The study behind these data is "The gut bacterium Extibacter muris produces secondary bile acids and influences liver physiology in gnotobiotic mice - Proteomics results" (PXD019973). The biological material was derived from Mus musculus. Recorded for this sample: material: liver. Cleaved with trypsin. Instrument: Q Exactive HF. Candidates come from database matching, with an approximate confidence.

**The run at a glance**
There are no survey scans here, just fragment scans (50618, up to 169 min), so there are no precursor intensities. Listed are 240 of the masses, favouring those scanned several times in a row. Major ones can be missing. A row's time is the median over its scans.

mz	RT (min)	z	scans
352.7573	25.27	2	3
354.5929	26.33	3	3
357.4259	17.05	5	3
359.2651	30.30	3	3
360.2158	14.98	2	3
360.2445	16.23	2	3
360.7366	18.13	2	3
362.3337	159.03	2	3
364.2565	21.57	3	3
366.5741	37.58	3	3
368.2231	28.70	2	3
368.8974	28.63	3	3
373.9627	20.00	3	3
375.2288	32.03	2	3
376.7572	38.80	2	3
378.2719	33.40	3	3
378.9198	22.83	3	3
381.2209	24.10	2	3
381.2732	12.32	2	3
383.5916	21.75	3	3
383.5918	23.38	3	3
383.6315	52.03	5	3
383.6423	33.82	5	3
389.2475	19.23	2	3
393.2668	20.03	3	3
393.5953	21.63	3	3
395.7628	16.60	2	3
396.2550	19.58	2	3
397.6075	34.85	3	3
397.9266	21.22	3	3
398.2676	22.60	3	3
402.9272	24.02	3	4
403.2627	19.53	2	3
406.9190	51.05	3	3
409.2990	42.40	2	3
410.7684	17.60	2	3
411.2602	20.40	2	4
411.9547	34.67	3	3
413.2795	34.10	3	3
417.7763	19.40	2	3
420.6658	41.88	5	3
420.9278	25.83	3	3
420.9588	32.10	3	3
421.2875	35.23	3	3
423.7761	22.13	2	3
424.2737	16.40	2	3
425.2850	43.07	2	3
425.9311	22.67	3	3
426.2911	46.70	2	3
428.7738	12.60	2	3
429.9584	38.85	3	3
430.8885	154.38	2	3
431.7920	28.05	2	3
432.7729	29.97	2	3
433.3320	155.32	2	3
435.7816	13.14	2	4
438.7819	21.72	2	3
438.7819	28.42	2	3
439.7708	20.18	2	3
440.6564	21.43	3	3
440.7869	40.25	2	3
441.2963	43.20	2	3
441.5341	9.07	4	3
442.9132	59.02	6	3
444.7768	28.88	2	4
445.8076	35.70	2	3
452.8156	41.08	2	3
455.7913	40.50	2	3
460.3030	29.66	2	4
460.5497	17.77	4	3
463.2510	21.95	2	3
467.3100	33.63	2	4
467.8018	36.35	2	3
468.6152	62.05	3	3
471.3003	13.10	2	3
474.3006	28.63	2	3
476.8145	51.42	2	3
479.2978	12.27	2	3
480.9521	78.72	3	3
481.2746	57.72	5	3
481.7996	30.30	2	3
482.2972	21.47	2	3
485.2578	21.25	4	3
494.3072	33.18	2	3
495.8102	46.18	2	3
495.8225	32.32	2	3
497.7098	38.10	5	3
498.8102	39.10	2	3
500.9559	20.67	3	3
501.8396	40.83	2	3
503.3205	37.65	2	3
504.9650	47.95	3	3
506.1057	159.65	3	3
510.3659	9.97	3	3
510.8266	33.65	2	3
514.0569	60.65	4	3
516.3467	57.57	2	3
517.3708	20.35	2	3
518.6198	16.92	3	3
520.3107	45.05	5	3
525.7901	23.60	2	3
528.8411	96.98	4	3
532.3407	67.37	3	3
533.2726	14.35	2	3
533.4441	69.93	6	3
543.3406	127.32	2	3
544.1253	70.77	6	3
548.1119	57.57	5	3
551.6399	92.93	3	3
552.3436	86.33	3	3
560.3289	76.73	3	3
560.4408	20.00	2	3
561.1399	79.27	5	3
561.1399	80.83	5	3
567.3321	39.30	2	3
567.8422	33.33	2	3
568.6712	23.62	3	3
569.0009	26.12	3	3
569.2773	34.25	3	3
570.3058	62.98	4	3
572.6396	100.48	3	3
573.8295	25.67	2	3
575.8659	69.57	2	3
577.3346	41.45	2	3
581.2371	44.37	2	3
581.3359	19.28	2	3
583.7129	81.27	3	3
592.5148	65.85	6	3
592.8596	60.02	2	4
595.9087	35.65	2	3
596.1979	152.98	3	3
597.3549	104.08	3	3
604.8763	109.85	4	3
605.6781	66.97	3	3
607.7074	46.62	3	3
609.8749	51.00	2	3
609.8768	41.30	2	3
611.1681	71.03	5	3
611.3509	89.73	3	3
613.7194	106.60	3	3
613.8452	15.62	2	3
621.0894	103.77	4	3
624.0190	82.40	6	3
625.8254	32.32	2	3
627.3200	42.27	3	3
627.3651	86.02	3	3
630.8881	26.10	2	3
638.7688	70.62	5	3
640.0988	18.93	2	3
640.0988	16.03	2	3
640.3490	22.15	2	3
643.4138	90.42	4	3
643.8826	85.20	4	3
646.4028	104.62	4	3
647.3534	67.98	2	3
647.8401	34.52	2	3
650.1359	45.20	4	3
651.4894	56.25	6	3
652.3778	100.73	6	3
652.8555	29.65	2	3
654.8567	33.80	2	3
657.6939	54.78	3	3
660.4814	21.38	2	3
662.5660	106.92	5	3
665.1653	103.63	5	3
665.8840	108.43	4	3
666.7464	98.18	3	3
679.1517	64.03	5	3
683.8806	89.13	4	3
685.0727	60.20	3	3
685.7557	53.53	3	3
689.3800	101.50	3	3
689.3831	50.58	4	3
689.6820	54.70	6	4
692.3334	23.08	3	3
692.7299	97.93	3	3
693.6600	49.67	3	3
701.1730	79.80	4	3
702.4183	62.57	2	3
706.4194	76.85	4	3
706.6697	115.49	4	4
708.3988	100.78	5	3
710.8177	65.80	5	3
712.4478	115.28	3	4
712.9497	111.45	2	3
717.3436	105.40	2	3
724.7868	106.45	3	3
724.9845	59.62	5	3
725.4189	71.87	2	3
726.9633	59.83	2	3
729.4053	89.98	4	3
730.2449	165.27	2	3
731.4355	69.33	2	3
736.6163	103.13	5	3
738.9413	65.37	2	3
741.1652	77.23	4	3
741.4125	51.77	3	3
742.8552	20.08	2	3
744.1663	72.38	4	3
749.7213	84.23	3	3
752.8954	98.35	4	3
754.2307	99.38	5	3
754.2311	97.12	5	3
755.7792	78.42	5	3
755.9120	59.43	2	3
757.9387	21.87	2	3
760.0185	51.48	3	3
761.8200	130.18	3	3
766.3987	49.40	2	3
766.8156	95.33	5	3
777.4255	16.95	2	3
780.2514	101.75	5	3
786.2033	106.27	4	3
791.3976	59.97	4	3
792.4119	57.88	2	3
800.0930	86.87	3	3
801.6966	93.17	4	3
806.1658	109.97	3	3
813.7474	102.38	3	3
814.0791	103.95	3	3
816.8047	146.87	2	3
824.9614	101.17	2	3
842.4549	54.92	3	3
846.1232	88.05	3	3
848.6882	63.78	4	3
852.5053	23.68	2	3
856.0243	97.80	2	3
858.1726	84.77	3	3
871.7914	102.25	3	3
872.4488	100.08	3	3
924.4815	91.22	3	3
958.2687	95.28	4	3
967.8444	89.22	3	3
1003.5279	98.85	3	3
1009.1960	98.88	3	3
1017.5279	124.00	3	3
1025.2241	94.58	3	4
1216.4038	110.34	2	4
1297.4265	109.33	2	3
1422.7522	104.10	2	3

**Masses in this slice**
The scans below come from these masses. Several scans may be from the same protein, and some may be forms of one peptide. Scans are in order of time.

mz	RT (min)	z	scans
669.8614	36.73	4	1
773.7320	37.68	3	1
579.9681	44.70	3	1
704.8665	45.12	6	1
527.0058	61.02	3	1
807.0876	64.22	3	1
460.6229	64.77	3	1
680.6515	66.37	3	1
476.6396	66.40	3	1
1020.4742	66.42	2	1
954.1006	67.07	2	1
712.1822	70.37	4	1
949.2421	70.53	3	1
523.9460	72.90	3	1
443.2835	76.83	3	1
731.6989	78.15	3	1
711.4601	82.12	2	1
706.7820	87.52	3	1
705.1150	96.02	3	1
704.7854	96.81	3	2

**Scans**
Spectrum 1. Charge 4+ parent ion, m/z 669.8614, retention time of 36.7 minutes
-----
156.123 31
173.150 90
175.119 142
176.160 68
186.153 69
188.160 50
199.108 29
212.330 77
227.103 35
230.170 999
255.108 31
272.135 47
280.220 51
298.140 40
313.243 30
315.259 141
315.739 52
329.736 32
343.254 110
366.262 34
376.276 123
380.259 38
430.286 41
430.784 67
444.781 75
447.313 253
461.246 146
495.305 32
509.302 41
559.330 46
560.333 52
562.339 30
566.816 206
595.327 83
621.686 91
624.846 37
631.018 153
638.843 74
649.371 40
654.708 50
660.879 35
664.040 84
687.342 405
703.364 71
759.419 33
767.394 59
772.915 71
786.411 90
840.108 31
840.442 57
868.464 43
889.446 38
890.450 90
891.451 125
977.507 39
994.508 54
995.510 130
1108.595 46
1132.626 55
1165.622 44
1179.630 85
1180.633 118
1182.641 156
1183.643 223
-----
Assignment: [+229.1629]-K[+229.1629]ATEEDGSEQK[+229.1629]VPEATNR
Estimated confidence: 90%
Protein: Antithrombin-III (Serpinc1, P32261)
Assigned peaks:
-----
156.123 31 none
173.150 90 none
175.119 142 y1
176.160 68 none
186.153 69 none
188.160 50 none
199.108 29 none
212.330 77 none
227.103 35 none
230.170 999 intact tag
255.108 31 none
272.135 47 y2-NH3
280.220 51 none
298.140 40 internal-PEA
313.243 30 none
315.259 141 none
315.739 52 none
329.736 32 b2²⁺
343.254 110 none
366.262 34 none
376.276 123 none
380.259 38 b3²⁺
430.286 41 none
430.784 67 none
444.781 75 b4²⁺
447.313 253 none
461.246 146 y4
495.305 32 none
509.302 41 b5²⁺
559.330 46 none
560.333 52 none
562.339 30 none
566.816 206 b6²⁺
595.327 83 b7²⁺
621.686 91 none
624.846 37 none
631.018 153 b11³⁺
638.843 74 b8²⁺
649.371 40 none
654.708 50 none
660.879 35 none
664.040 84 b12³⁺
687.342 405 y6
703.364 71 b9²⁺
759.419 33 none
767.394 59 b10²⁺
772.915 71 y12²⁺
786.411 90 y7
840.108 31 none
840.442 57 none
868.464 43 none
889.446 38 none
890.450 90 none
891.451 125 none
977.507 39 none
994.508 54 none
995.510 130 none
1108.595 46 b14²⁺
1132.626 55 b6
1165.622 44 none
1179.630 85 none
1180.633 118 none
1182.641 156 none
1183.643 223 none
-----
Probable co-eluting peptide: [+229.1629]-ISEQSDAK[+229.1629] [z=2] - y1 376.276, b2 430.286, y2 447.313, b3 559.330, y3 562.339, y4 649.371, b6 889.446

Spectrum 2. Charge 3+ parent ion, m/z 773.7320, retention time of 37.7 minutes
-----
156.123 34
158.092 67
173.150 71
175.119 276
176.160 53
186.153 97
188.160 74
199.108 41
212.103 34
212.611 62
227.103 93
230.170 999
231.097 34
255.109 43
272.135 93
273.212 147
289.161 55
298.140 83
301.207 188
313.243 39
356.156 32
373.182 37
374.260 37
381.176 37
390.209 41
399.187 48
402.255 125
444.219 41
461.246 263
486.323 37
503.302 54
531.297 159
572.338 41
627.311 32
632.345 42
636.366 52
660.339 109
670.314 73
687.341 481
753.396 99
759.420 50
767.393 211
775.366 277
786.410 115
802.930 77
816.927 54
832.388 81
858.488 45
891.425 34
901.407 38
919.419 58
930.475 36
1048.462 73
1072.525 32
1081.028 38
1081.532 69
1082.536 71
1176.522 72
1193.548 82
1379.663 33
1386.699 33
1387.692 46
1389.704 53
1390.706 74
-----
Relative to scan 1, the neutral mass is about 357.24 Da lighter. Shared peaks include scan 1's y1, y4, y6 and y7. Shifted by that mass: scan 1's b6 to 775.366 (b5 here).
Assignment: [+229.1629]-ATEEDGSEQK[+229.1629]VPEATNR
Estimated confidence: 99%
Protein: Antithrombin-III (Serpinc1, P32261)
Assigned peaks:
-----
156.123 34 none
158.092 67 y1-NH3
173.150 71 none
175.119 276 y1
176.160 53 none
186.153 97 none
188.160 74 none
199.108 41 internal-PE-CO
212.103 34 none
212.611 62 none
227.103 93 internal-PE
230.170 999 intact tag
231.097 34 internal-TE
255.109 43 none
272.135 93 y2-NH3
273.212 147 a1
289.161 55 y2
298.140 83 internal-PEA
301.207 188 b1
313.243 39 none
356.156 32 none
373.182 37 y3-NH3
374.260 37 a2
381.176 37 none
390.209 41 y3
399.187 48 internal-PEAT
402.255 125 b2
444.219 41 y4-NH3
461.246 263 y4
486.323 37 internal-QK[+229.1629]
503.302 54 a3
531.297 159 b3
572.338 41 y8²⁺
627.311 32 none
632.345 42 a4
636.366 52 y9²⁺
660.339 109 b4
670.314 73 y6-NH3
687.341 481 y6
753.396 99 none
759.420 50 none
767.393 211 b10²⁺
775.366 277 b5
786.410 115 y7
802.930 77 none
816.927 54 b11²⁺
832.388 81 b6
858.488 45 none
891.425 34 a7
901.407 38 b7-H2O
919.419 58 b7
930.475 36 none
1048.462 73 b8
1072.525 32 none
1081.028 38 none
1081.532 69 none
1082.536 71 none
1176.522 72 b9
1193.548 82 none
1379.663 33 none
1386.699 33 none
1387.692 46 none
1389.704 53 none
1390.706 74 none
-----

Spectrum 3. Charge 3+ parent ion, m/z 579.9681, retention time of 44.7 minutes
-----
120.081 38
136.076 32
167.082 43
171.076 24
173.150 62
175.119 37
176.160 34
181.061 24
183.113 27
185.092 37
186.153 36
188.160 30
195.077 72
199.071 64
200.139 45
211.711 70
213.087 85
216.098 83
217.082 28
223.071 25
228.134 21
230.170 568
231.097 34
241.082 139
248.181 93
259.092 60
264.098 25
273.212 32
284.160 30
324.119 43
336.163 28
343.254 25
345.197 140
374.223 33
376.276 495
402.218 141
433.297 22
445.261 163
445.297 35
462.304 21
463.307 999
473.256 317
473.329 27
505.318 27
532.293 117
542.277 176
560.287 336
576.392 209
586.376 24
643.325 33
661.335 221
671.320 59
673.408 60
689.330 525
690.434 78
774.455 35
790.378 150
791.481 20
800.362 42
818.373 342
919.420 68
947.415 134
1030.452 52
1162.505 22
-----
Assignment: [+229.1629]-DGASEEETNLSK[+229.1629]
Estimated confidence: 99%
Protein: Carboxylesterase 1D (Ces1d, Q8VCT4)
Assigned peaks:
-----
120.081 38 none
136.076 32 none
167.082 43 none
171.076 24 none
173.150 62 none
175.119 37 none
176.160 34 none
181.061 24 none
183.113 27 none
185.092 37 none
186.153 36 none
188.160 30 none
195.077 72 none
199.071 64 internal-SE-H2O
200.139 45 internal-NL-CO
211.711 70 none
213.087 85 internal-ET-H2O
216.098 83 internal-TN
217.082 28 internal-SE
223.071 25 none
228.134 21 internal-NL
230.170 568 intact tag
231.097 34 internal-ET
241.082 139 internal-EE-H2O
248.181 93 none
259.092 60 internal-EE
264.098 25 none
273.212 32 none
284.160 30 none
324.119 43 none
336.163 28 none
343.254 25 none
345.197 140 b1
374.223 33 a2
376.276 495 y1
402.218 141 b2
433.297 22 none
445.261 163 a3
445.297 35 y2-H2O
462.304 21 none
463.307 999 y2
473.256 317 b3
473.329 27 none
505.318 27 none
532.293 117 a4
542.277 176 b4-H2O
560.287 336 b4
576.392 209 y3
586.376 24 none
643.325 33 none
661.335 221 a5
671.320 59 b5-H2O
673.408 60 y4-NH3
689.330 525 b5
690.434 78 y4
774.455 35 y5-NH3
790.378 150 a6
791.481 20 y5
800.362 42 b6-H2O
818.373 342 b6
919.420 68 a7
947.415 134 b7
1030.452 52 b8-H2O
1162.505 22 b9
-----

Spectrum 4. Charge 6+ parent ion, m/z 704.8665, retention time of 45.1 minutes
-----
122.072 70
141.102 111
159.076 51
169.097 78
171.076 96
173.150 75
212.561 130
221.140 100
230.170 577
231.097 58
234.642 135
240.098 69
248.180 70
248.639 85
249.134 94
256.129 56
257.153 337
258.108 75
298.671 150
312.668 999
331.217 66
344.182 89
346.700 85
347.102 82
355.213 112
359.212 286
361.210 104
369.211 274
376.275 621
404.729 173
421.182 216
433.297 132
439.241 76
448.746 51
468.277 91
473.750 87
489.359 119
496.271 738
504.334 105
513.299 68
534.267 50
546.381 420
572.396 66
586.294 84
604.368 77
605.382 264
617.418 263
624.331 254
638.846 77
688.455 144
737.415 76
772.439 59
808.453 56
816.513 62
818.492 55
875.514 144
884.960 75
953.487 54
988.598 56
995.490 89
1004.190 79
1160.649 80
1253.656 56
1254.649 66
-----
Assignment: [+229.1629]-EHQLASSTEPASSSRPPSQPPVPRPEHC[+57.0215]EGAAAGLK[+229.1629] selected as M+3
Estimated confidence: 90%
Protein: Protein ZNRD2 (Znrd2, P56873)
Assigned peaks:
-----
122.072 70 none
141.102 111 internal-PA-CO
159.076 51 internal-AS
169.097 78 internal-PA
171.076 96 none
173.150 75 none
212.561 130 none
221.140 100 none
230.170 577 intact tag
231.097 58 internal-TE
234.642 135 none
240.098 69 internal-EGA-H2O
248.180 70 none
248.639 85 b2²⁺
249.134 94 none
256.129 56 internal-PAS
257.153 337 none
258.108 75 internal-EGA
298.671 150 none
312.668 999 b3²⁺
331.217 66 a1
344.182 89 none
346.700 85 none
347.102 82 internal-C[+57.0215]EG
355.213 112 none
359.212 286 b1
361.210 104 none
369.211 274 b4²⁺
376.275 621 y1
404.729 173 b5²⁺
421.182 216 none
433.297 132 none
439.241 76 b6-H2O²⁺
448.746 51 none
468.277 91 a2
473.750 87 none
489.359 119 y2
496.271 738 b2
504.334 105 none
513.299 68 none
534.267 50 none
546.381 420 y3
572.396 66 none
586.294 84 internal-PASSSR
604.368 77 none
605.382 264 none
617.418 263 y4
624.331 254 b3
638.846 77 none
688.455 144 y5
737.415 76 b4
772.439 59 none
808.453 56 b5
816.513 62 y7
818.492 55 none
875.514 144 none
884.960 75 none
953.487 54 none
988.598 56 none
995.490 89 none
1004.190 79 none
1160.649 80 none
1253.656 56 none
1254.649 66 none
-----

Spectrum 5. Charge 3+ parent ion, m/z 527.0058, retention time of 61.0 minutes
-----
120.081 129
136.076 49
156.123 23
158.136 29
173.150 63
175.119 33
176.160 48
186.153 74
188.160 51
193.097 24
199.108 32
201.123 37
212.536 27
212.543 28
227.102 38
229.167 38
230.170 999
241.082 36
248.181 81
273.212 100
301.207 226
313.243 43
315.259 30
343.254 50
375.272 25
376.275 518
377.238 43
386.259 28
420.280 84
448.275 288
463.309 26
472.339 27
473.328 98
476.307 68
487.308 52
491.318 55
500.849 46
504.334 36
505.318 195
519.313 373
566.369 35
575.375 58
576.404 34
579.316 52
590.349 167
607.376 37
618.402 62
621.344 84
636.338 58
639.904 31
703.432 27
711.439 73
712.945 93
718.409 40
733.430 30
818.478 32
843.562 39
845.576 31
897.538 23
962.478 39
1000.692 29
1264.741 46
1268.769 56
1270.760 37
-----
Assignment: [+229.1629]-AFMGPLK[+229.1629]K[+229.1629]
Estimated confidence: 99%
Protein: Large ribosomal subunit protein uL3 (Rpl3, P27659)
Assigned peaks:
-----
120.081 129 Imm-F
136.076 49 none
156.123 23 none
158.136 29 none
173.150 63 none
175.119 33 none
176.160 48 none
186.153 74 none
188.160 51 none
193.097 24 none
199.108 32 none
201.123 37 none
212.536 27 none
212.543 28 none
227.102 38 none
229.167 38 none
230.170 999 intact tag
241.082 36 none
248.181 81 none
273.212 100 a1
301.207 226 b1
313.243 43 none
315.259 30 none
343.254 50 none
375.272 25 none
376.275 518 y1
377.238 43 none
386.259 28 none
420.280 84 a2
448.275 288 b2
463.309 26 none
472.339 27 y4²⁺
473.328 98 none
476.307 68 none
487.308 52 none
491.318 55 none
500.849 46 y5²⁺
504.334 36 none
505.318 195 none
519.313 373 none
566.369 35 y6²⁺
575.375 58 none
576.404 34 none
579.316 52 b3
590.349 167 none
607.376 37 none
618.402 62 none
621.344 84 none
636.338 58 b4
639.904 31 y7²⁺
703.432 27 none
711.439 73 none
712.945 93 none
718.409 40 none
733.430 30 none
818.478 32 none
843.562 39 none
845.576 31 none
897.538 23 none
962.478 39 none
1000.692 29 y5
1264.741 46 none
1268.769 56 none
1270.760 37 none
-----

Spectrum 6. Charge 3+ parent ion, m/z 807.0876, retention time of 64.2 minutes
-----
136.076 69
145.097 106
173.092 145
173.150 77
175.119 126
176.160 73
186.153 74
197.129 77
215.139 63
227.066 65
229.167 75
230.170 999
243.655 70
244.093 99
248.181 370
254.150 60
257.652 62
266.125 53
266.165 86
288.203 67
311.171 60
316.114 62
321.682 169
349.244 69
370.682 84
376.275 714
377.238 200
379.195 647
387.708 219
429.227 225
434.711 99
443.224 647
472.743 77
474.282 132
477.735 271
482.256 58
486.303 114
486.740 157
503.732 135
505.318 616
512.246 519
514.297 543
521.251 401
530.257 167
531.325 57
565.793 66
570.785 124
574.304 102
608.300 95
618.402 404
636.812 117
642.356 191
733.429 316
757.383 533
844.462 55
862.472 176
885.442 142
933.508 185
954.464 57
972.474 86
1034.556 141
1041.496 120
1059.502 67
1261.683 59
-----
Assignment: [+229.1629]-FHQDQSSVGGLTAEDIEK[+229.1629]
Estimated confidence: 99%
Protein: Atypical kinase COQ8A, mitochondrial (Coq8a, Q60936)
Assigned peaks:
-----
136.076 69 none
145.097 106 internal-TA-CO
173.092 145 internal-TA
173.150 77 none
175.119 126 none
176.160 73 none
186.153 74 none
197.129 77 internal-LT-H2O
215.139 63 internal-LT
227.066 65 none
229.167 75 none
230.170 999 intact tag
243.655 70 none
244.093 99 internal-QD
248.181 370 none
254.150 60 none
257.652 62 b2²⁺
266.125 53 internal-HQ
266.165 86 none
288.203 67 none
311.171 60 none
316.114 62 internal-AED
321.682 169 b3²⁺
349.244 69 a1
370.682 84 b4-NH3²⁺
376.275 714 y1
377.238 200 b1
379.195 647 b4²⁺
387.708 219 none
429.227 225 none
434.711 99 b5-NH3²⁺
443.224 647 b5²⁺
472.743 77 none
474.282 132 none
477.735 271 b6-H2O²⁺
482.256 58 none
486.303 114 a2
486.740 157 b6²⁺
503.732 135 none
505.318 616 y2
512.246 519 none
514.297 543 b2
521.251 401 b7-H2O²⁺
530.257 167 b7²⁺
531.325 57 none
565.793 66 none
570.785 124 b8-H2O²⁺
574.304 102 none
608.300 95 b9²⁺
618.402 404 y3
636.812 117 b10²⁺
642.356 191 b3
733.429 316 y4
757.383 533 b4
844.462 55 y5-H2O
862.472 176 y5
885.442 142 b5
933.508 185 y6
954.464 57 b6-H2O
972.474 86 b6
1034.556 141 y7
1041.496 120 b7-H2O
1059.502 67 b7
1261.683 59 y10
-----

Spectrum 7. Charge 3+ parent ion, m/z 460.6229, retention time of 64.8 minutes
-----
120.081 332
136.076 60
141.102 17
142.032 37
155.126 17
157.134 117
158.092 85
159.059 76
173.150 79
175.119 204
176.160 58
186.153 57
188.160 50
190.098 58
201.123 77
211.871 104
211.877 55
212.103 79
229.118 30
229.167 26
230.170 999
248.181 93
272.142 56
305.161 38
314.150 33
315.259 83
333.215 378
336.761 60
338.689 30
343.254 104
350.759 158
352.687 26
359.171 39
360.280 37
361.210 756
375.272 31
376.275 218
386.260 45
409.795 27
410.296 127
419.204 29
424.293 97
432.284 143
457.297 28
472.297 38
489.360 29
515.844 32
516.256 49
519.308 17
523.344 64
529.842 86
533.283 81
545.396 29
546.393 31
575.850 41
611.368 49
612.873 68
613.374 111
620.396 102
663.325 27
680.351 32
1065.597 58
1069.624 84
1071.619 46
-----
Assignment: [+229.1629]-IK[+229.1629]FPNFR
Estimated confidence: 99%
Protein: MICOS complex subunit MIC13 (Micos13, Q8R404)
Assigned peaks:
-----
120.081 332 Imm-F
136.076 60 none
141.102 17 none
142.032 37 none
155.126 17 none
157.134 117 none
158.092 85 y1-NH3
159.059 76 none
173.150 79 none
175.119 204 y1
176.160 58 none
186.153 57 none
188.160 50 none
190.098 58 none
201.123 77 none
211.871 104 none
211.877 55 none
212.103 79 none
229.118 30 none
229.167 26 none
230.170 999 intact tag
248.181 93 none
272.142 56 none
305.161 38 y2-NH3
314.150 33 none
315.259 83 a1
333.215 378 none
336.761 60 none
338.689 30 none
343.254 104 b1
350.759 158 b2²⁺
352.687 26 none
359.171 39 internal-FPN
360.280 37 none
361.210 756 none
375.272 31 none
376.275 218 none
386.260 45 none
409.795 27 none
410.296 127 none
419.204 29 y3-NH3
424.293 97 b3²⁺
432.284 143 none
457.297 28 none
472.297 38 none
489.360 29 none
515.844 32 none
516.256 49 y4-NH3
519.308 17 y6²⁺
523.344 64 none
529.842 86 b5²⁺
533.283 81 y4
545.396 29 none
546.393 31 none
575.850 41 none
611.368 49 none
612.873 68 none
613.374 111 none
620.396 102 none
663.325 27 y5-NH3
680.351 32 y5
1065.597 58 none
1069.624 84 none
1071.619 46 none
-----

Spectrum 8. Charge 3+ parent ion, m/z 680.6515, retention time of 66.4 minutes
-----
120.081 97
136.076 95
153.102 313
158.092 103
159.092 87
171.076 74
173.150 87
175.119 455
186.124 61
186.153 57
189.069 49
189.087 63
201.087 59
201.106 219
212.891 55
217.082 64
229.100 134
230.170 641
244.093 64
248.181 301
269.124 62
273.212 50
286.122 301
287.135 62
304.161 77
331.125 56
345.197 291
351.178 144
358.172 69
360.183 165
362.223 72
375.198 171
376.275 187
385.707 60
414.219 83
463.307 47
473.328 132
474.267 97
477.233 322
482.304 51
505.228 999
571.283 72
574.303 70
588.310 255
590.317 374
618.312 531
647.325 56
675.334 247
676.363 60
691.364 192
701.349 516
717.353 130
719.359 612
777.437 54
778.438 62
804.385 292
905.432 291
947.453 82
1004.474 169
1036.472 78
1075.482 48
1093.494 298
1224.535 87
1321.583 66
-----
Assignment: [+229.1629]-DC[+57.0215]LTPMGMTSENVAER
Estimated confidence: 99%
Protein: 3-ketoacyl-CoA thiolase A, peroxisomal (Acaa1a, Q921H8)
Assigned peaks:
-----
120.081 97 none
136.076 95 none
153.102 313 none
158.092 103 y1-NH3
159.092 87 none
171.076 74 internal-TS-H2O
173.150 87 none
175.119 455 y1
186.124 61 none
186.153 57 none
189.069 49 internal-MG
189.087 63 internal-TS
201.087 59 internal-AE
201.106 219 internal-PM-CO
212.891 55 none
217.082 64 internal-SE
229.100 134 internal-PM
230.170 641 intact tag
244.093 64 internal-EN
248.181 301 none
269.124 62 none
273.212 50 none
286.122 301 internal-PMG
287.135 62 y2-NH3
304.161 77 y2
331.125 56 internal-SEN
345.197 291 b1
351.178 144 none
358.172 69 y3-NH3
360.183 165 none
362.223 72 none
375.198 171 y3
376.275 187 none
385.707 60 none
414.219 83 none
463.307 47 none
473.328 132 none
474.267 97 y4
477.233 322 a2
482.304 51 none
505.228 999 b2
571.283 72 y5-NH3
574.303 70 none
588.310 255 y5
590.317 374 a3
618.312 531 b3
647.325 56 none
675.334 247 none
676.363 60 none
691.364 192 a4
701.349 516 b4-H2O
717.353 130 y6
719.359 612 b4
777.437 54 none
778.438 62 none
804.385 292 y7
905.432 291 y8
947.453 82 b6
1004.474 169 b7
1036.472 78 y9
1075.482 48 y10-H2O
1093.494 298 y10
1224.535 87 y11
1321.583 66 y12
-----

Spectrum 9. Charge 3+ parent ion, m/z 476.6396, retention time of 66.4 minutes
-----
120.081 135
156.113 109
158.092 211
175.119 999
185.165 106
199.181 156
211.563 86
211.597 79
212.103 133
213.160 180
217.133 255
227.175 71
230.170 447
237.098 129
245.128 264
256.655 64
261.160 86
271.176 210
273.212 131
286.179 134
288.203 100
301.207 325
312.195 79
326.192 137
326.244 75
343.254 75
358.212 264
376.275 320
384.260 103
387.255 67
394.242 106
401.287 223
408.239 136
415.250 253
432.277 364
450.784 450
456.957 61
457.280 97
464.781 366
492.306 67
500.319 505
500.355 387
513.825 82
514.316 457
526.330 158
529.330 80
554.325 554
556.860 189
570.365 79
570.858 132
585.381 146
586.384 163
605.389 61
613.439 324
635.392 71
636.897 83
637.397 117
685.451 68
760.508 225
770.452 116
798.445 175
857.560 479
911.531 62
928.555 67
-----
Assignment: [+229.1629]-ANRPFLVLIR
Estimated confidence: 99%
Protein: Antithrombin-III (Serpinc1, P32261)
Assigned peaks:
-----
120.081 135 Imm-F
156.113 109 none
158.092 211 y1-NH3
175.119 999 y1
185.165 106 internal-LV-CO
199.181 156 internal-LI-CO
211.563 86 none
211.597 79 none
212.103 133 none
213.160 180 internal-LV
217.133 255 internal-PF-CO
227.175 71 internal-LI
230.170 447 intact tag
237.098 129 none
245.128 264 internal-PF
256.655 64 none
261.160 86 internal-FL
271.176 210 y2-NH3
273.212 131 a1
286.179 134 b3²⁺
288.203 100 y2
301.207 325 b1
312.195 79 none
326.192 137 b4-NH3²⁺
326.244 75 internal-LVL
343.254 75 none
358.212 264 internal-PFL
376.275 320 none
384.260 103 y3-NH3
387.255 67 a2
394.242 106 none
401.287 223 y3
408.239 136 b5²⁺
415.250 253 b2
432.277 364 none
450.784 450 none
456.957 61 none
457.280 97 internal-PFLV
464.781 366 b6²⁺
492.306 67 none
500.319 505 none
500.355 387 y4
513.825 82 none
514.316 457 b7²⁺
526.330 158 none
529.330 80 none
554.325 554 b3-NH3
556.860 189 none
570.365 79 internal-PFLVL
570.858 132 b8²⁺
585.381 146 none
586.384 163 none
605.389 61 none
613.439 324 y5
635.392 71 none
636.897 83 none
637.397 117 none
685.451 68 none
760.508 225 y6
770.452 116 none
798.445 175 b5-NH3
857.560 479 y7
911.531 62 b6-NH3
928.555 67 b6
-----

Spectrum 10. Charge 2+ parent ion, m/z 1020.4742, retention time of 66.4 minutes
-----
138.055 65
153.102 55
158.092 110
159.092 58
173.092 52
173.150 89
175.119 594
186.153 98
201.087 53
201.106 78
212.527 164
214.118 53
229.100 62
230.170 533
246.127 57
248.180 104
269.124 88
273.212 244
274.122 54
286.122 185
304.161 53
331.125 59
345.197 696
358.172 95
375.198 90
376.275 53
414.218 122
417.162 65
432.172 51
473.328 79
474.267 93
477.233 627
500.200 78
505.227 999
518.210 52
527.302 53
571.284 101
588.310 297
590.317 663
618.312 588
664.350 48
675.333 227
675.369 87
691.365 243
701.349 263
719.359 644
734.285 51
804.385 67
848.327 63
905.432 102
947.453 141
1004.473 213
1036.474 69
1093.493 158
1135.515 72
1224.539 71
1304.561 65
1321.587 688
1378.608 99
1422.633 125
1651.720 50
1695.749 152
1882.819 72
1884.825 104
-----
Same neutral mass as scan 8, in a different charge state and at about the same time. Recurring here: scan 8's y4, y5, y7, y8, y9, y10, y11 and y12.
Assignment: [+229.1629]-DC[+57.0215]LTPMGMTSENVAER
Estimated confidence: 99%
Protein: 3-ketoacyl-CoA thiolase A, peroxisomal (Acaa1a, Q921H8)
Assigned peaks:
-----
138.055 65 none
153.102 55 none
158.092 110 y1-NH3
159.092 58 none
173.092 52 internal-AE-CO
173.150 89 none
175.119 594 y1
186.153 98 none
201.087 53 internal-AE
201.106 78 internal-PM-CO
212.527 164 none
214.118 53 internal-NV
229.100 62 internal-PM
230.170 533 intact tag
246.127 57 internal-C[+57.0215]L-CO
248.180 104 none
269.124 88 none
273.212 244 none
274.122 54 internal-C[+57.0215]L
286.122 185 internal-PMG
304.161 53 y2
331.125 59 internal-SEN
345.197 696 b1
358.172 95 y3-NH3
375.198 90 y3
376.275 53 none
414.218 122 none
417.162 65 internal-PMGM
432.172 51 internal-TSEN
473.328 79 none
474.267 93 y4
477.233 627 a2
500.200 78 none
505.227 999 b2
518.210 52 internal-PMGMT
527.302 53 none
571.284 101 y5-NH3
588.310 297 y5
590.317 663 a3
618.312 588 b3
664.350 48 none
675.333 227 none
675.369 87 none
691.365 243 a4
701.349 263 b4-H2O
719.359 644 b4
734.285 51 none
804.385 67 y7
848.327 63 none
905.432 102 y8
947.453 141 b6
1004.473 213 b7
1036.474 69 y9
1093.493 158 y10
1135.515 72 b8
1224.539 71 y11
1304.561 65 y12-NH3
1321.587 688 y12
1378.608 99 none
1422.633 125 y13
1651.720 50 none
1695.749 152 y15
1882.819 72 none
1884.825 104 none
-----

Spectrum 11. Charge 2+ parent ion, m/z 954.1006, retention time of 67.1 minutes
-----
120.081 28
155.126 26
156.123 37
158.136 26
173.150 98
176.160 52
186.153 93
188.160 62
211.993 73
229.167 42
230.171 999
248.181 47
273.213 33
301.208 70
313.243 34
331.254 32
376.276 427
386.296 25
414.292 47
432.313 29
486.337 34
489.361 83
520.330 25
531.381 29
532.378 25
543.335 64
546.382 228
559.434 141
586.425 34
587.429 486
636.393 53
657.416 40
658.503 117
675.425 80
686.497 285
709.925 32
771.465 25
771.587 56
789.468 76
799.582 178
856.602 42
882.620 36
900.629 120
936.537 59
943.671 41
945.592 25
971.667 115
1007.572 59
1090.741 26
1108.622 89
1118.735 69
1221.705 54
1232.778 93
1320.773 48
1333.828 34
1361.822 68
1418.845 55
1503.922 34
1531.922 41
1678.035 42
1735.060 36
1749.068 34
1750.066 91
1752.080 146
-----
Assignment: [+229.1629]-K[+229.1629]VITAFNEGLK[+229.1629]
Estimated confidence: 99%
Protein: Hemoglobin subunit beta-2 (Hbb-b2, P02089) (or a close relative)
Assigned peaks:
-----
120.081 28 Imm-F
155.126 26 none
156.123 37 none
158.136 26 none
173.150 98 none
176.160 52 none
186.153 93 none
188.160 62 none
211.993 73 none
229.167 42 none
230.171 999 intact tag
248.181 47 none
273.213 33 none
301.208 70 none
313.243 34 none
331.254 32 none
376.276 427 y1
386.296 25 none
414.292 47 none
432.313 29 none
486.337 34 b5²⁺
489.361 83 y2
520.330 25 none
531.381 29 none
532.378 25 none
543.335 64 none
546.382 228 y3
559.434 141 a1
586.425 34 none
587.429 486 b1
636.393 53 none
657.416 40 y4-H2O
658.503 117 a2
675.425 80 y4
686.497 285 b2
709.925 32 b9²⁺
771.465 25 y5-H2O
771.587 56 a3
789.468 76 y5
799.582 178 b3
856.602 42 none
882.620 36 b4-H2O
900.629 120 b4
936.537 59 y6
943.671 41 a5
945.592 25 parent-NH3²⁺
971.667 115 b5
1007.572 59 y7
1090.741 26 a6
1108.622 89 y8
1118.735 69 b6
1221.705 54 y9
1232.778 93 b7
1320.773 48 y10
1333.828 34 a8
1361.822 68 b8
1418.845 55 b9
1503.922 34 a10
1531.922 41 b10
1678.035 42 none
1735.060 36 none
1749.068 34 none
1750.066 91 none
1752.080 146 none
-----

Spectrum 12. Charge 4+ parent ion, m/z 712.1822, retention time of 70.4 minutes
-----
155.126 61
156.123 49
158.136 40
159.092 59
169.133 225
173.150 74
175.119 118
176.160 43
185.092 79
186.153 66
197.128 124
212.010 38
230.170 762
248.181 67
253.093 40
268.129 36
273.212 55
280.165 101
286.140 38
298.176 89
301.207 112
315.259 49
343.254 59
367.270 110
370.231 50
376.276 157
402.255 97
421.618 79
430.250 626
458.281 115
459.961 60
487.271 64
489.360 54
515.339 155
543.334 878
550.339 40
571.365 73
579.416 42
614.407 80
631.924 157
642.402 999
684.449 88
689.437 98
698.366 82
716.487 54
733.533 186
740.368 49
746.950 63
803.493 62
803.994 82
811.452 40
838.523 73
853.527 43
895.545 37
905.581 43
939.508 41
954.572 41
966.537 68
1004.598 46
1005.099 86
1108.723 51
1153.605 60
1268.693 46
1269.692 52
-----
Assignment: [+229.1629]-AEIVPVTTTVLDDK[+229.1629]GDK[+229.1629]K[+229.1629]
Estimated confidence: 99%
Protein: 3-ketoacyl-CoA thiolase A, peroxisomal (Acaa1a, Q921H8)
Assigned peaks:
-----
155.126 61 none
156.123 49 none
158.136 40 none
159.092 59 none
169.133 225 internal-VP-CO
173.150 74 none
175.119 118 none
176.160 43 none
185.092 79 none
186.153 66 none
197.128 124 internal-VP
212.010 38 none
230.170 762 intact tag
248.181 67 none
253.093 40 none
268.129 36 none
273.212 55 a1
280.165 101 internal-PVT-H2O
286.140 38 none
298.176 89 internal-PVT
301.207 112 b1
315.259 49 none
343.254 59 none
367.270 110 y2²⁺
370.231 50 none
376.276 157 y1
402.255 97 a2
421.618 79 y5³⁺
430.250 626 b2
458.281 115 none
459.961 60 y6³⁺
487.271 64 none
489.360 54 none
515.339 155 a3
543.334 878 b3
550.339 40 none
571.365 73 none
579.416 42 none
614.407 80 a4
631.924 157 y5²⁺
642.402 999 b4
684.449 88 none
689.437 98 y6²⁺
698.366 82 none
716.487 54 none
733.533 186 y2
740.368 49 none
746.950 63 y7²⁺
803.493 62 y8²⁺
803.994 82 y8²⁺ iso1
811.452 40 none
838.523 73 b6
853.527 43 none
895.545 37 none
905.581 43 y4
939.508 41 none
954.572 41 none
966.537 68 none
1004.598 46 y12²⁺
1005.099 86 y12²⁺ iso1
1108.723 51 none
1153.605 60 none
1268.693 46 none
1269.692 52 none
-----
Probable co-eluting peptide: [+229.1629]-QEPNLQVDHMNLLK[+229.1629] [z=3] - b2 487.271, y2 489.360, b4 698.366, y4 716.487, b5 811.452, b6 939.508, b8 1153.605

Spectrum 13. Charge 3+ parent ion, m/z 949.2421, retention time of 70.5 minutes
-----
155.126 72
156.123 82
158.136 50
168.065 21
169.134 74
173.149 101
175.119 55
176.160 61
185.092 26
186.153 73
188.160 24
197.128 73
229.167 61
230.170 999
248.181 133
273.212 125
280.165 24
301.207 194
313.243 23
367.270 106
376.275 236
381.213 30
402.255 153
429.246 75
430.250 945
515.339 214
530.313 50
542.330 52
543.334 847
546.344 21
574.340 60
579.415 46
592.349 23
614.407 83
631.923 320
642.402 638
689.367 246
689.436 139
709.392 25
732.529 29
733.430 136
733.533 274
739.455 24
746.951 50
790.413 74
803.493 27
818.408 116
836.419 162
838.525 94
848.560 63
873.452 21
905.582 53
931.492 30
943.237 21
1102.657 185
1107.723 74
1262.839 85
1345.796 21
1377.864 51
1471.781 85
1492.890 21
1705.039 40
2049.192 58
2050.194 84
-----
Same neutral mass as scan 12, in a different charge state and at about the same time. The peaks in common include scan 12's y1, y2, y2²⁺, y4, y5²⁺, y6²⁺, y7²⁺ and y8²⁺.
Assignment: [+229.1629]-AEIVPVTTTVLDDK[+229.1629]GDK[+229.1629]K[+229.1629]
Estimated confidence: 99%
Protein: 3-ketoacyl-CoA thiolase A, peroxisomal (Acaa1a, Q921H8)
Assigned peaks:
-----
155.126 72 none
156.123 82 none
158.136 50 none
168.065 21 none
169.134 74 internal-VP-CO
173.149 101 none
175.119 55 none
176.160 61 none
185.092 26 none
186.153 73 none
188.160 24 none
197.128 73 internal-VP
229.167 61 none
230.170 999 intact tag
248.181 133 none
273.212 125 a1
280.165 24 none
301.207 194 b1
313.243 23 none
367.270 106 y2²⁺
376.275 236 y1
381.213 30 none
402.255 153 a2
429.246 75 none
430.250 945 b2
515.339 214 a3
530.313 50 internal-DK[+229.1629]G
542.330 52 none
543.334 847 b3
546.344 21 none
574.340 60 none
579.415 46 none
592.349 23 none
614.407 83 a4
631.923 320 y5²⁺
642.402 638 b4
689.367 246 none
689.436 139 y6²⁺
709.392 25 none
732.529 29 none
733.430 136 none
733.533 274 y2
739.455 24 b5
746.951 50 y7²⁺
790.413 74 none
803.493 27 y8²⁺
818.408 116 none
836.419 162 none
838.525 94 b6
848.560 63 y3
873.452 21 none
905.582 53 y4
931.492 30 none
943.237 21 parent-H2O³⁺
1102.657 185 y14²⁺
1107.723 74 none
1262.839 85 y5
1345.796 21 none
1377.864 51 y6
1471.781 85 none
1492.890 21 y7
1705.039 40 y9
2049.192 58 none
2050.194 84 none
-----

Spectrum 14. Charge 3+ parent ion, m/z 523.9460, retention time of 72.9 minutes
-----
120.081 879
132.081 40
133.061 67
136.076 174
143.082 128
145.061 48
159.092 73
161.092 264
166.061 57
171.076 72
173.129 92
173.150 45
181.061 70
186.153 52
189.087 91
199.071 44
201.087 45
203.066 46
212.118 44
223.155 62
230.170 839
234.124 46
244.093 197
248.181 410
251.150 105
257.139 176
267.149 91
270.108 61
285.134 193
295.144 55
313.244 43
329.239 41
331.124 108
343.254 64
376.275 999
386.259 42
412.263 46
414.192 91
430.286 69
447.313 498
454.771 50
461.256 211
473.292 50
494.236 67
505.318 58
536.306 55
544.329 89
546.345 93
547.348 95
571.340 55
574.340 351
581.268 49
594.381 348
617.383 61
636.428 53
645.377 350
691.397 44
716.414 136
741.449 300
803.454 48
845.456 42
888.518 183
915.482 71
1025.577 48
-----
Assignment: TSDQIHFFFAK[+229.1629]
Estimated confidence: 99%
Protein: Antithrombin-III (Serpinc1, P32261)
Assigned peaks:
-----
120.081 879 Imm-F
132.081 40 none
133.061 67 none
136.076 174 none
143.082 128 none
145.061 48 none
159.092 73 none
161.092 264 a2
166.061 57 none
171.076 72 b2-H2O
173.129 92 none
173.150 45 none
181.061 70 none
186.153 52 none
189.087 91 b2
199.071 44 none
201.087 45 none
203.066 46 none
212.118 44 none
223.155 62 none
230.170 839 intact tag
234.124 46 none
244.093 197 none
248.181 410 none
251.150 105 none
257.139 176 none
267.149 91 none
270.108 61 none
285.134 193 none
295.144 55 none
313.244 43 none
329.239 41 none
331.124 108 internal-SDQ
343.254 64 none
376.275 999 y1
386.259 42 none
412.263 46 none
414.192 91 none
430.286 69 y2-NH3
447.313 498 y2
454.771 50 none
461.256 211 y9³⁺
473.292 50 none
494.236 67 internal-DQIH
505.318 58 none
536.306 55 none
544.329 89 none
546.345 93 none
547.348 95 none
571.340 55 none
574.340 351 none
581.268 49 none
594.381 348 y3
617.383 61 none
636.428 53 none
645.377 350 none
691.397 44 none
716.414 136 none
741.449 300 y4
803.454 48 none
845.456 42 none
888.518 183 y5
915.482 71 none
1025.577 48 y6
-----

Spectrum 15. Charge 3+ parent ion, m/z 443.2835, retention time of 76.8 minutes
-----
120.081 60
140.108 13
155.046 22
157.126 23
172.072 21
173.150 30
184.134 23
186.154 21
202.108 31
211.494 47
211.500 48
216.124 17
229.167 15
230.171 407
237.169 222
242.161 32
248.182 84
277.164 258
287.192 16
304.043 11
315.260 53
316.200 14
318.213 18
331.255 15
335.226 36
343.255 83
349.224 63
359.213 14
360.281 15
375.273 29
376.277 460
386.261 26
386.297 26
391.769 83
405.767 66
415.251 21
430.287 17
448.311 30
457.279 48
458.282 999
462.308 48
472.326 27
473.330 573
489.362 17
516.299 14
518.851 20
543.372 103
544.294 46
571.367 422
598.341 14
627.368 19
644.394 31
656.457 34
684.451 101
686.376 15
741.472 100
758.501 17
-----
Assignment: [+229.1629]-LDLLGNPK[+229.1629]
Estimated confidence: 99%
Protein: Carboxylesterase 1D (Ces1d, Q8VCT4)
Assigned peaks:
-----
120.081 60 none
140.108 13 none
155.046 22 none
157.126 23 none
172.072 21 internal-GN
173.150 30 none
184.134 23 none
186.154 21 none
202.108 31 none
211.494 47 none
211.500 48 none
216.124 17 none
229.167 15 none
230.171 407 intact tag
237.169 222 y2²⁺
242.161 32 none
248.182 84 none
277.164 258 none
287.192 16 none
304.043 11 none
315.260 53 a1
316.200 14 none
318.213 18 none
331.255 15 none
335.226 36 none
343.255 83 b1
349.224 63 none
359.213 14 none
360.281 15 none
375.273 29 none
376.277 460 y1
386.261 26 none
386.297 26 none
391.769 83 none
405.767 66 none
415.251 21 none
430.287 17 a2
448.311 30 none
457.279 48 none
458.282 999 b2
462.308 48 none
472.326 27 none
473.330 573 y2
489.362 17 none
516.299 14 none
518.851 20 none
543.372 103 a3
544.294 46 none
571.367 422 b3
598.341 14 none
627.368 19 y4-NH3
644.394 31 y4
656.457 34 a4
684.451 101 b4
686.376 15 none
741.472 100 b5
758.501 17 none
-----

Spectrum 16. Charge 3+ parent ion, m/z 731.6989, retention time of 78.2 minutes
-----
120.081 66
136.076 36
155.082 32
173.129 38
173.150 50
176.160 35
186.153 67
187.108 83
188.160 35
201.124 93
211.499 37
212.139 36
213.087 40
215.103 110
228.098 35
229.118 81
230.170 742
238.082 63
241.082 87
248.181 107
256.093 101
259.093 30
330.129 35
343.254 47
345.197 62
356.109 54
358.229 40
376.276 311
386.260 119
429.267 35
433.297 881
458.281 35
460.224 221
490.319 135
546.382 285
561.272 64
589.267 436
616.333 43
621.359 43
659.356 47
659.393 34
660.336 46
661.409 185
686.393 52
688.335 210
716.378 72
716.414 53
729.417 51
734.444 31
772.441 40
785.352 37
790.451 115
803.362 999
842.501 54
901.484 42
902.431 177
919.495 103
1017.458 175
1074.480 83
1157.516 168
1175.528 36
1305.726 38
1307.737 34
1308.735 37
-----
Assignment: [+229.1629]-DDEVDVDGTVEEDLGK[+229.1629]
Estimated confidence: 99%
Protein: Endoplasmin (Hsp90b1, P08113)
Assigned peaks:
-----
120.081 66 none
136.076 36 none
155.082 32 none
173.129 38 internal-TV-CO
173.150 50 none
176.160 35 none
186.153 67 none
187.108 83 internal-VD-CO
188.160 35 none
201.124 93 internal-TV
211.499 37 none
212.139 36 none
213.087 40 none
215.103 110 internal-VD
228.098 35 none
229.118 81 internal-EV
230.170 742 intact tag
238.082 63 none
241.082 87 internal-EE-H2O
248.181 107 none
256.093 101 none
259.093 30 internal-EE
330.129 35 internal-DVD
343.254 47 none
345.197 62 b1
356.109 54 none
358.229 40 none
376.276 311 y1
386.260 119 none
429.267 35 none
433.297 881 y2
458.281 35 none
460.224 221 b2
490.319 135 none
546.382 285 y3
561.272 64 a3
589.267 436 b3
616.333 43 none
621.359 43 none
659.356 47 none
659.393 34 none
660.336 46 a4
661.409 185 y4
686.393 52 none
688.335 210 b4
716.378 72 none
716.414 53 none
729.417 51 none
734.444 31 none
772.441 40 y5-H2O
785.352 37 b5-H2O
790.451 115 y5
803.362 999 b5
842.501 54 none
901.484 42 y6-H2O
902.431 177 b6
919.495 103 y6
1017.458 175 b7
1074.480 83 b8
1157.516 168 b9-H2O
1175.528 36 b9
1305.726 38 none
1307.737 34 none
1308.735 37 none
-----

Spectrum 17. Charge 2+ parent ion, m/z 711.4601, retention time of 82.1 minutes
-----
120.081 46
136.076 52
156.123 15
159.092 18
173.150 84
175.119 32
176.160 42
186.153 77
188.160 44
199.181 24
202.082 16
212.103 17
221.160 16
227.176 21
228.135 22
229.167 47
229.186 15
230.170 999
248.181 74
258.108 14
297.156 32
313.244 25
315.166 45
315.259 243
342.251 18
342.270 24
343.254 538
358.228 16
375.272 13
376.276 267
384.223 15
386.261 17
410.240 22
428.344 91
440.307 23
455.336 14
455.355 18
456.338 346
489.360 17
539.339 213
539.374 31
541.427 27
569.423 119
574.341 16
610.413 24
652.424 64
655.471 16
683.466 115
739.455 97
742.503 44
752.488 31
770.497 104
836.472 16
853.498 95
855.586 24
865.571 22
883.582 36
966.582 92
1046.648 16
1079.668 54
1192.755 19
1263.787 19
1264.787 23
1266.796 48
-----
Assignment: [+229.1629]-LIINSLYK[+229.1629]
Estimated confidence: 99%
Protein: Endoplasmin (Hsp90b1, P08113)
Assigned peaks:
-----
120.081 46 none
136.076 52 Imm-Y
156.123 15 none
159.092 18 none
173.150 84 none
175.119 32 none
176.160 42 none
186.153 77 none
188.160 44 none
199.181 24 internal-II-CO
202.082 16 internal-NS
212.103 17 none
221.160 16 none
227.176 21 internal-II
228.135 22 internal-IN
229.167 47 none
229.186 15 none
230.170 999 intact tag
248.181 74 none
258.108 14 none
297.156 32 internal-INS-H2O
313.244 25 none
315.166 45 internal-INS
315.259 243 a1
342.251 18 none
342.270 24 none
343.254 538 b1
358.228 16 none
375.272 13 none
376.276 267 y1
384.223 15 none
386.261 17 none
410.240 22 none
428.344 91 a2
440.307 23 none
455.336 14 none
455.355 18 none
456.338 346 b2
489.360 17 none
539.339 213 y2
539.374 31 none
541.427 27 a3
569.423 119 b3
574.341 16 none
610.413 24 none
652.424 64 y3
655.471 16 a4
683.466 115 b4
739.455 97 y4
742.503 44 a5
752.488 31 b5-H2O
770.497 104 b5
836.472 16 y5-NH3
853.498 95 y5
855.586 24 a6
865.571 22 b6-H2O
883.582 36 b6
966.582 92 y6
1046.648 16 b7
1079.668 54 y7
1192.755 19 none
1263.787 19 none
1264.787 23 none
1266.796 48 none
-----

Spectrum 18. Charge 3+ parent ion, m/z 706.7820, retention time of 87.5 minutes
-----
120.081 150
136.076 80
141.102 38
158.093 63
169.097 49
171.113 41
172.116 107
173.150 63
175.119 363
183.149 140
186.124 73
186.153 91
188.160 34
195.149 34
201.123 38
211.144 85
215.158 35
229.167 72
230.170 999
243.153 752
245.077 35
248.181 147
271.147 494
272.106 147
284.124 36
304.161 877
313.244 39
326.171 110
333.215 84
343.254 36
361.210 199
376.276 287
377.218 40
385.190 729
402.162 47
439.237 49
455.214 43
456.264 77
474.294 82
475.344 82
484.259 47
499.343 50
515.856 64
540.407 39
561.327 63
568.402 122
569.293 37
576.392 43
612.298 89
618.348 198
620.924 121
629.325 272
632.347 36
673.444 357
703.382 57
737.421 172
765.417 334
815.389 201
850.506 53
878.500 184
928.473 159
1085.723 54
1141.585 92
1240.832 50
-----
Assignment: [+229.1629]-MLSGFIPLK[+229.1629]PTVK[+229.1629]
Estimated confidence: 99%
Protein: Murinoglobulin-1 (Mug1, P28665) (or a close relative)
Assigned peaks:
-----
120.081 150 Imm-F
136.076 80 none
141.102 38 none
158.093 63 none
169.097 49 none
171.113 41 none
172.116 107 none
173.150 63 none
175.119 363 none
183.149 140 none
186.124 73 none
186.153 91 none
188.160 34 none
195.149 34 none
201.123 38 none
211.144 85 none
215.158 35 none
229.167 72 none
230.170 999 intact tag
243.153 752 none
245.077 35 none
248.181 147 none
271.147 494 none
272.106 147 none
284.124 36 none
304.161 877 none
313.244 39 none
326.171 110 none
333.215 84 a1
343.254 36 none
361.210 199 b1
376.276 287 y1
377.218 40 none
385.190 729 none
402.162 47 none
439.237 49 none
455.214 43 none
456.264 77 none
474.294 82 b2
475.344 82 y2
484.259 47 none
499.343 50 none
515.856 64 y5²⁺
540.407 39 none
561.327 63 b3
568.402 122 internal-PLK[+229.1629]
569.293 37 none
576.392 43 y3
612.298 89 none
618.348 198 b4
620.924 121 y7²⁺
629.325 272 none
632.347 36 none
673.444 357 y4
703.382 57 none
737.421 172 a5
765.417 334 b5
815.389 201 none
850.506 53 a6
878.500 184 b6
928.473 159 none
1085.723 54 none
1141.585 92 none
1240.832 50 y7
-----

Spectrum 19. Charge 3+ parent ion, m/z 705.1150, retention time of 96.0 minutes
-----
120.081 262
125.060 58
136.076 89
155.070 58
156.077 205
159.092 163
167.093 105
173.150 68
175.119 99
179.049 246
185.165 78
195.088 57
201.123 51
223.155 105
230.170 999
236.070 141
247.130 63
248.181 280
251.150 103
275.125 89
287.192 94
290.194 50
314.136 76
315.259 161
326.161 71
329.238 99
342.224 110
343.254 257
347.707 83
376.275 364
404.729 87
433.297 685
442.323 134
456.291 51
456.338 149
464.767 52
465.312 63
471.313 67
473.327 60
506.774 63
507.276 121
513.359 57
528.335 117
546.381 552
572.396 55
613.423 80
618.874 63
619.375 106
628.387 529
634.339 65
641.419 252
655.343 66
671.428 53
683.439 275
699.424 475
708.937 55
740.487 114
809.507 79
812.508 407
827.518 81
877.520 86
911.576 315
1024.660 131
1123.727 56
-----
Assignment: [+229.1629]-LLGN[+0.9840]AIVIVLGHHLGK[+229.1629]
Estimated confidence: 99%
Protein: Hemoglobin subunit beta-2 (Hbb-b2, P02089) (or a close relative)
Assigned peaks:
-----
120.081 262 none
125.060 58 none
136.076 89 none
155.070 58 none
156.077 205 none
159.092 163 none
167.093 105 internal-GH-CO
173.150 68 none
175.119 99 none
179.049 246 none
185.165 78 none
195.088 57 internal-GH
201.123 51 none
223.155 105 internal-HL-CO
230.170 999 intact tag
236.070 141 none
247.130 63 internal-HH-CO
248.181 280 none
251.150 103 internal-HL
275.125 89 internal-HH
287.192 94 none
290.194 50 none
314.136 76 none
315.259 161 a1
326.161 71 none
329.238 99 none
342.224 110 y4²⁺
343.254 257 b1
347.707 83 none
376.275 364 y1
404.729 87 none
433.297 685 y2
442.323 134 none
456.291 51 none
456.338 149 b2
464.767 52 none
465.312 63 none
471.313 67 none
473.327 60 none
506.774 63 none
507.276 121 none
513.359 57 b3
528.335 117 none
546.381 552 y3
572.396 55 none
613.423 80 none
618.874 63 none
619.375 106 none
628.387 529 b4
634.339 65 none
641.419 252 none
655.343 66 none
671.428 53 a5
683.439 275 y4
699.424 475 b5
708.937 55 none
740.487 114 none
809.507 79 none
812.508 407 b6
827.518 81 none
877.520 86 y6
911.576 315 b7
1024.660 131 b8
1123.727 56 b9
-----

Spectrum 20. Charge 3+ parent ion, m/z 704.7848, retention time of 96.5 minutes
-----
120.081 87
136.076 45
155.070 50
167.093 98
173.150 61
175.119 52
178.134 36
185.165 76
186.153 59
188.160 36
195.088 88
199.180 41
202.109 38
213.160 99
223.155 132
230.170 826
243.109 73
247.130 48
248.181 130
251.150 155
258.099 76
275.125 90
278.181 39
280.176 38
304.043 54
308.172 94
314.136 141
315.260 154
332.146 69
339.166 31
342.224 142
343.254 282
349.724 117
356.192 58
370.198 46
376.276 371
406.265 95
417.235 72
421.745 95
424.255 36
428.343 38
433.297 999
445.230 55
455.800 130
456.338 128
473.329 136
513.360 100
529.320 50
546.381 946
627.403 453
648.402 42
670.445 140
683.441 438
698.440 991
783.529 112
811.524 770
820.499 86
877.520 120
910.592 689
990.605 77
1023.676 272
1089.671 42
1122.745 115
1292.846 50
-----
Against scan 19, the neutral mass is about 0.99 Da lighter. Recurring here: scan 19's b2, b3, y1, y2, y3, y4, y4²⁺ and y6. Moved by the same mass: that scan's b4 to 627.403, b5 to 698.440, b6 to 811.524, b7 to 910.592, b8 to 1023.676.
Assignment: [+229.1629]-LLGNAIVIVLGHHLGK[+229.1629]
Estimated confidence: 99%
Protein: Hemoglobin subunit beta-2 (Hbb-b2, P02089) (or a close relative)
Assigned peaks:
-----
120.081 87 none
136.076 45 none
155.070 50 none
167.093 98 internal-GH-CO
173.150 61 none
175.119 52 none
178.134 36 none
185.165 76 internal-IV-CO
186.153 59 none
188.160 36 none
195.088 88 internal-GH
199.180 41 none
202.109 38 none
213.160 99 internal-IV
223.155 132 internal-HL-CO
230.170 826 intact tag
243.109 73 internal-GNA
247.130 48 internal-HH-CO
248.181 130 none
251.150 155 internal-HL
258.099 76 none
275.125 90 internal-HH
278.181 39 none
280.176 38 none
304.043 54 none
308.172 94 internal-LGH
314.136 141 none
315.260 154 a1
332.146 69 internal-GHH
339.166 31 none
342.224 142 y4²⁺
343.254 282 b1
349.724 117 none
356.192 58 internal-LGNA
370.198 46 none
376.276 371 y1
406.265 95 none
417.235 72 none
421.745 95 none
424.255 36 none
428.343 38 a2
433.297 999 y2
445.230 55 internal-LGHH
455.800 130 none
456.338 128 b2
473.329 136 none
513.360 100 b3
529.320 50 none
546.381 946 y3
627.403 453 b4
648.402 42 none
670.445 140 a5
683.441 438 y4
698.440 991 b5
783.529 112 a6
811.524 770 b6
820.499 86 y5
877.520 120 y6
910.592 689 b7
990.605 77 y7
1023.676 272 b8
1089.671 42 y8
1122.745 115 b9
1292.846 50 b11
-----

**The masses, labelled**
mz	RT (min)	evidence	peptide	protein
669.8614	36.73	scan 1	[+229.1629]-K[+229.1629]ATEEDGSEQK[+229.1629]VPEATNR	Serpinc1
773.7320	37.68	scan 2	[+229.1629]-ATEEDGSEQK[+229.1629]VPEATNR	Serpinc1
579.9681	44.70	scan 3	[+229.1629]-DGASEEETNLSK[+229.1629]	Ces1d
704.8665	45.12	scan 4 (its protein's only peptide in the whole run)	[+229.1629]-EHQLASSTEPASSSRPPSQPPVPRPEHC[+57.0215]EGAAAGLK[+229.1629] selected as M+3	Znrd2 (rests on one peptide)
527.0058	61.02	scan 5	[+229.1629]-AFMGPLK[+229.1629]K[+229.1629]	Rpl3
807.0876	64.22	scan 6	[+229.1629]-FHQDQSSVGGLTAEDIEK[+229.1629]	Coq8a
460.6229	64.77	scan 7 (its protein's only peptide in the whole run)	[+229.1629]-IK[+229.1629]FPNFR	Micos13 (rests on one peptide)
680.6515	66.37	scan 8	[+229.1629]-DC[+57.0215]LTPMGMTSENVAER	Acaa1a
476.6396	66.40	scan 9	[+229.1629]-ANRPFLVLIR	Serpinc1
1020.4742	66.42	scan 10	[+229.1629]-DC[+57.0215]LTPMGMTSENVAER	Acaa1a
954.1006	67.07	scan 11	[+229.1629]-K[+229.1629]VITAFNEGLK[+229.1629]	Hbb-b2 (or a close relative)
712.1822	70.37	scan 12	[+229.1629]-AEIVPVTTTVLDDK[+229.1629]GDK[+229.1629]K[+229.1629]	Acaa1a
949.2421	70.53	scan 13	[+229.1629]-AEIVPVTTTVLDDK[+229.1629]GDK[+229.1629]K[+229.1629]	Acaa1a
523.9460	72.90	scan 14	TSDQIHFFFAK[+229.1629]	Serpinc1
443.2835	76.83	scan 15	[+229.1629]-LDLLGNPK[+229.1629]	Ces1d
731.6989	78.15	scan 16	[+229.1629]-DDEVDVDGTVEEDLGK[+229.1629]	Hsp90b1
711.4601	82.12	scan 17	[+229.1629]-LIINSLYK[+229.1629]	Hsp90b1
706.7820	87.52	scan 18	[+229.1629]-MLSGFIPLK[+229.1629]PTVK[+229.1629]	Mug1 (or a close relative)
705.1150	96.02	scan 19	[+229.1629]-LLGN[+0.9840]AIVIVLGHHLGK[+229.1629]	Hbb-b2 (or a close relative)
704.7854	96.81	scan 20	[+229.1629]-LLGNAIVIVLGHHLGK[+229.1629]	Hbb-b2 (or a close relative)

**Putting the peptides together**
- Scans 1, 2, 9 and 14: 4 peptides of Antithrombin-III (Serpinc1, P32261). These scans cover residues 62-79, 148-158 and 437-446 of its 465 residues.
- Scans 3 and 15: 2 peptides of Carboxylesterase 1D (Ces1d, Q8VCT4). These scans cover residues 305-312 and 481-492 of its 565 residues.
- Scans 8, 10, 12 and 13: 2 peptides of 3-ketoacyl-CoA thiolase A, peroxisomal (Acaa1a, Q921H8). These scans cover residues 176-191 and 221-238 of its 424 residues.
- Scans 11, 19 and 20: 2 peptides of Hemoglobin subunit beta-2 (Hbb-b2, P02089). These scans cover residues 67-77 and 106-121 of its 147 residues.
- Scans 16 and 17: 2 peptides of Endoplasmin (Hsp90b1, P08113). These scans cover residues 22-37 and 88-95 of its 802 residues.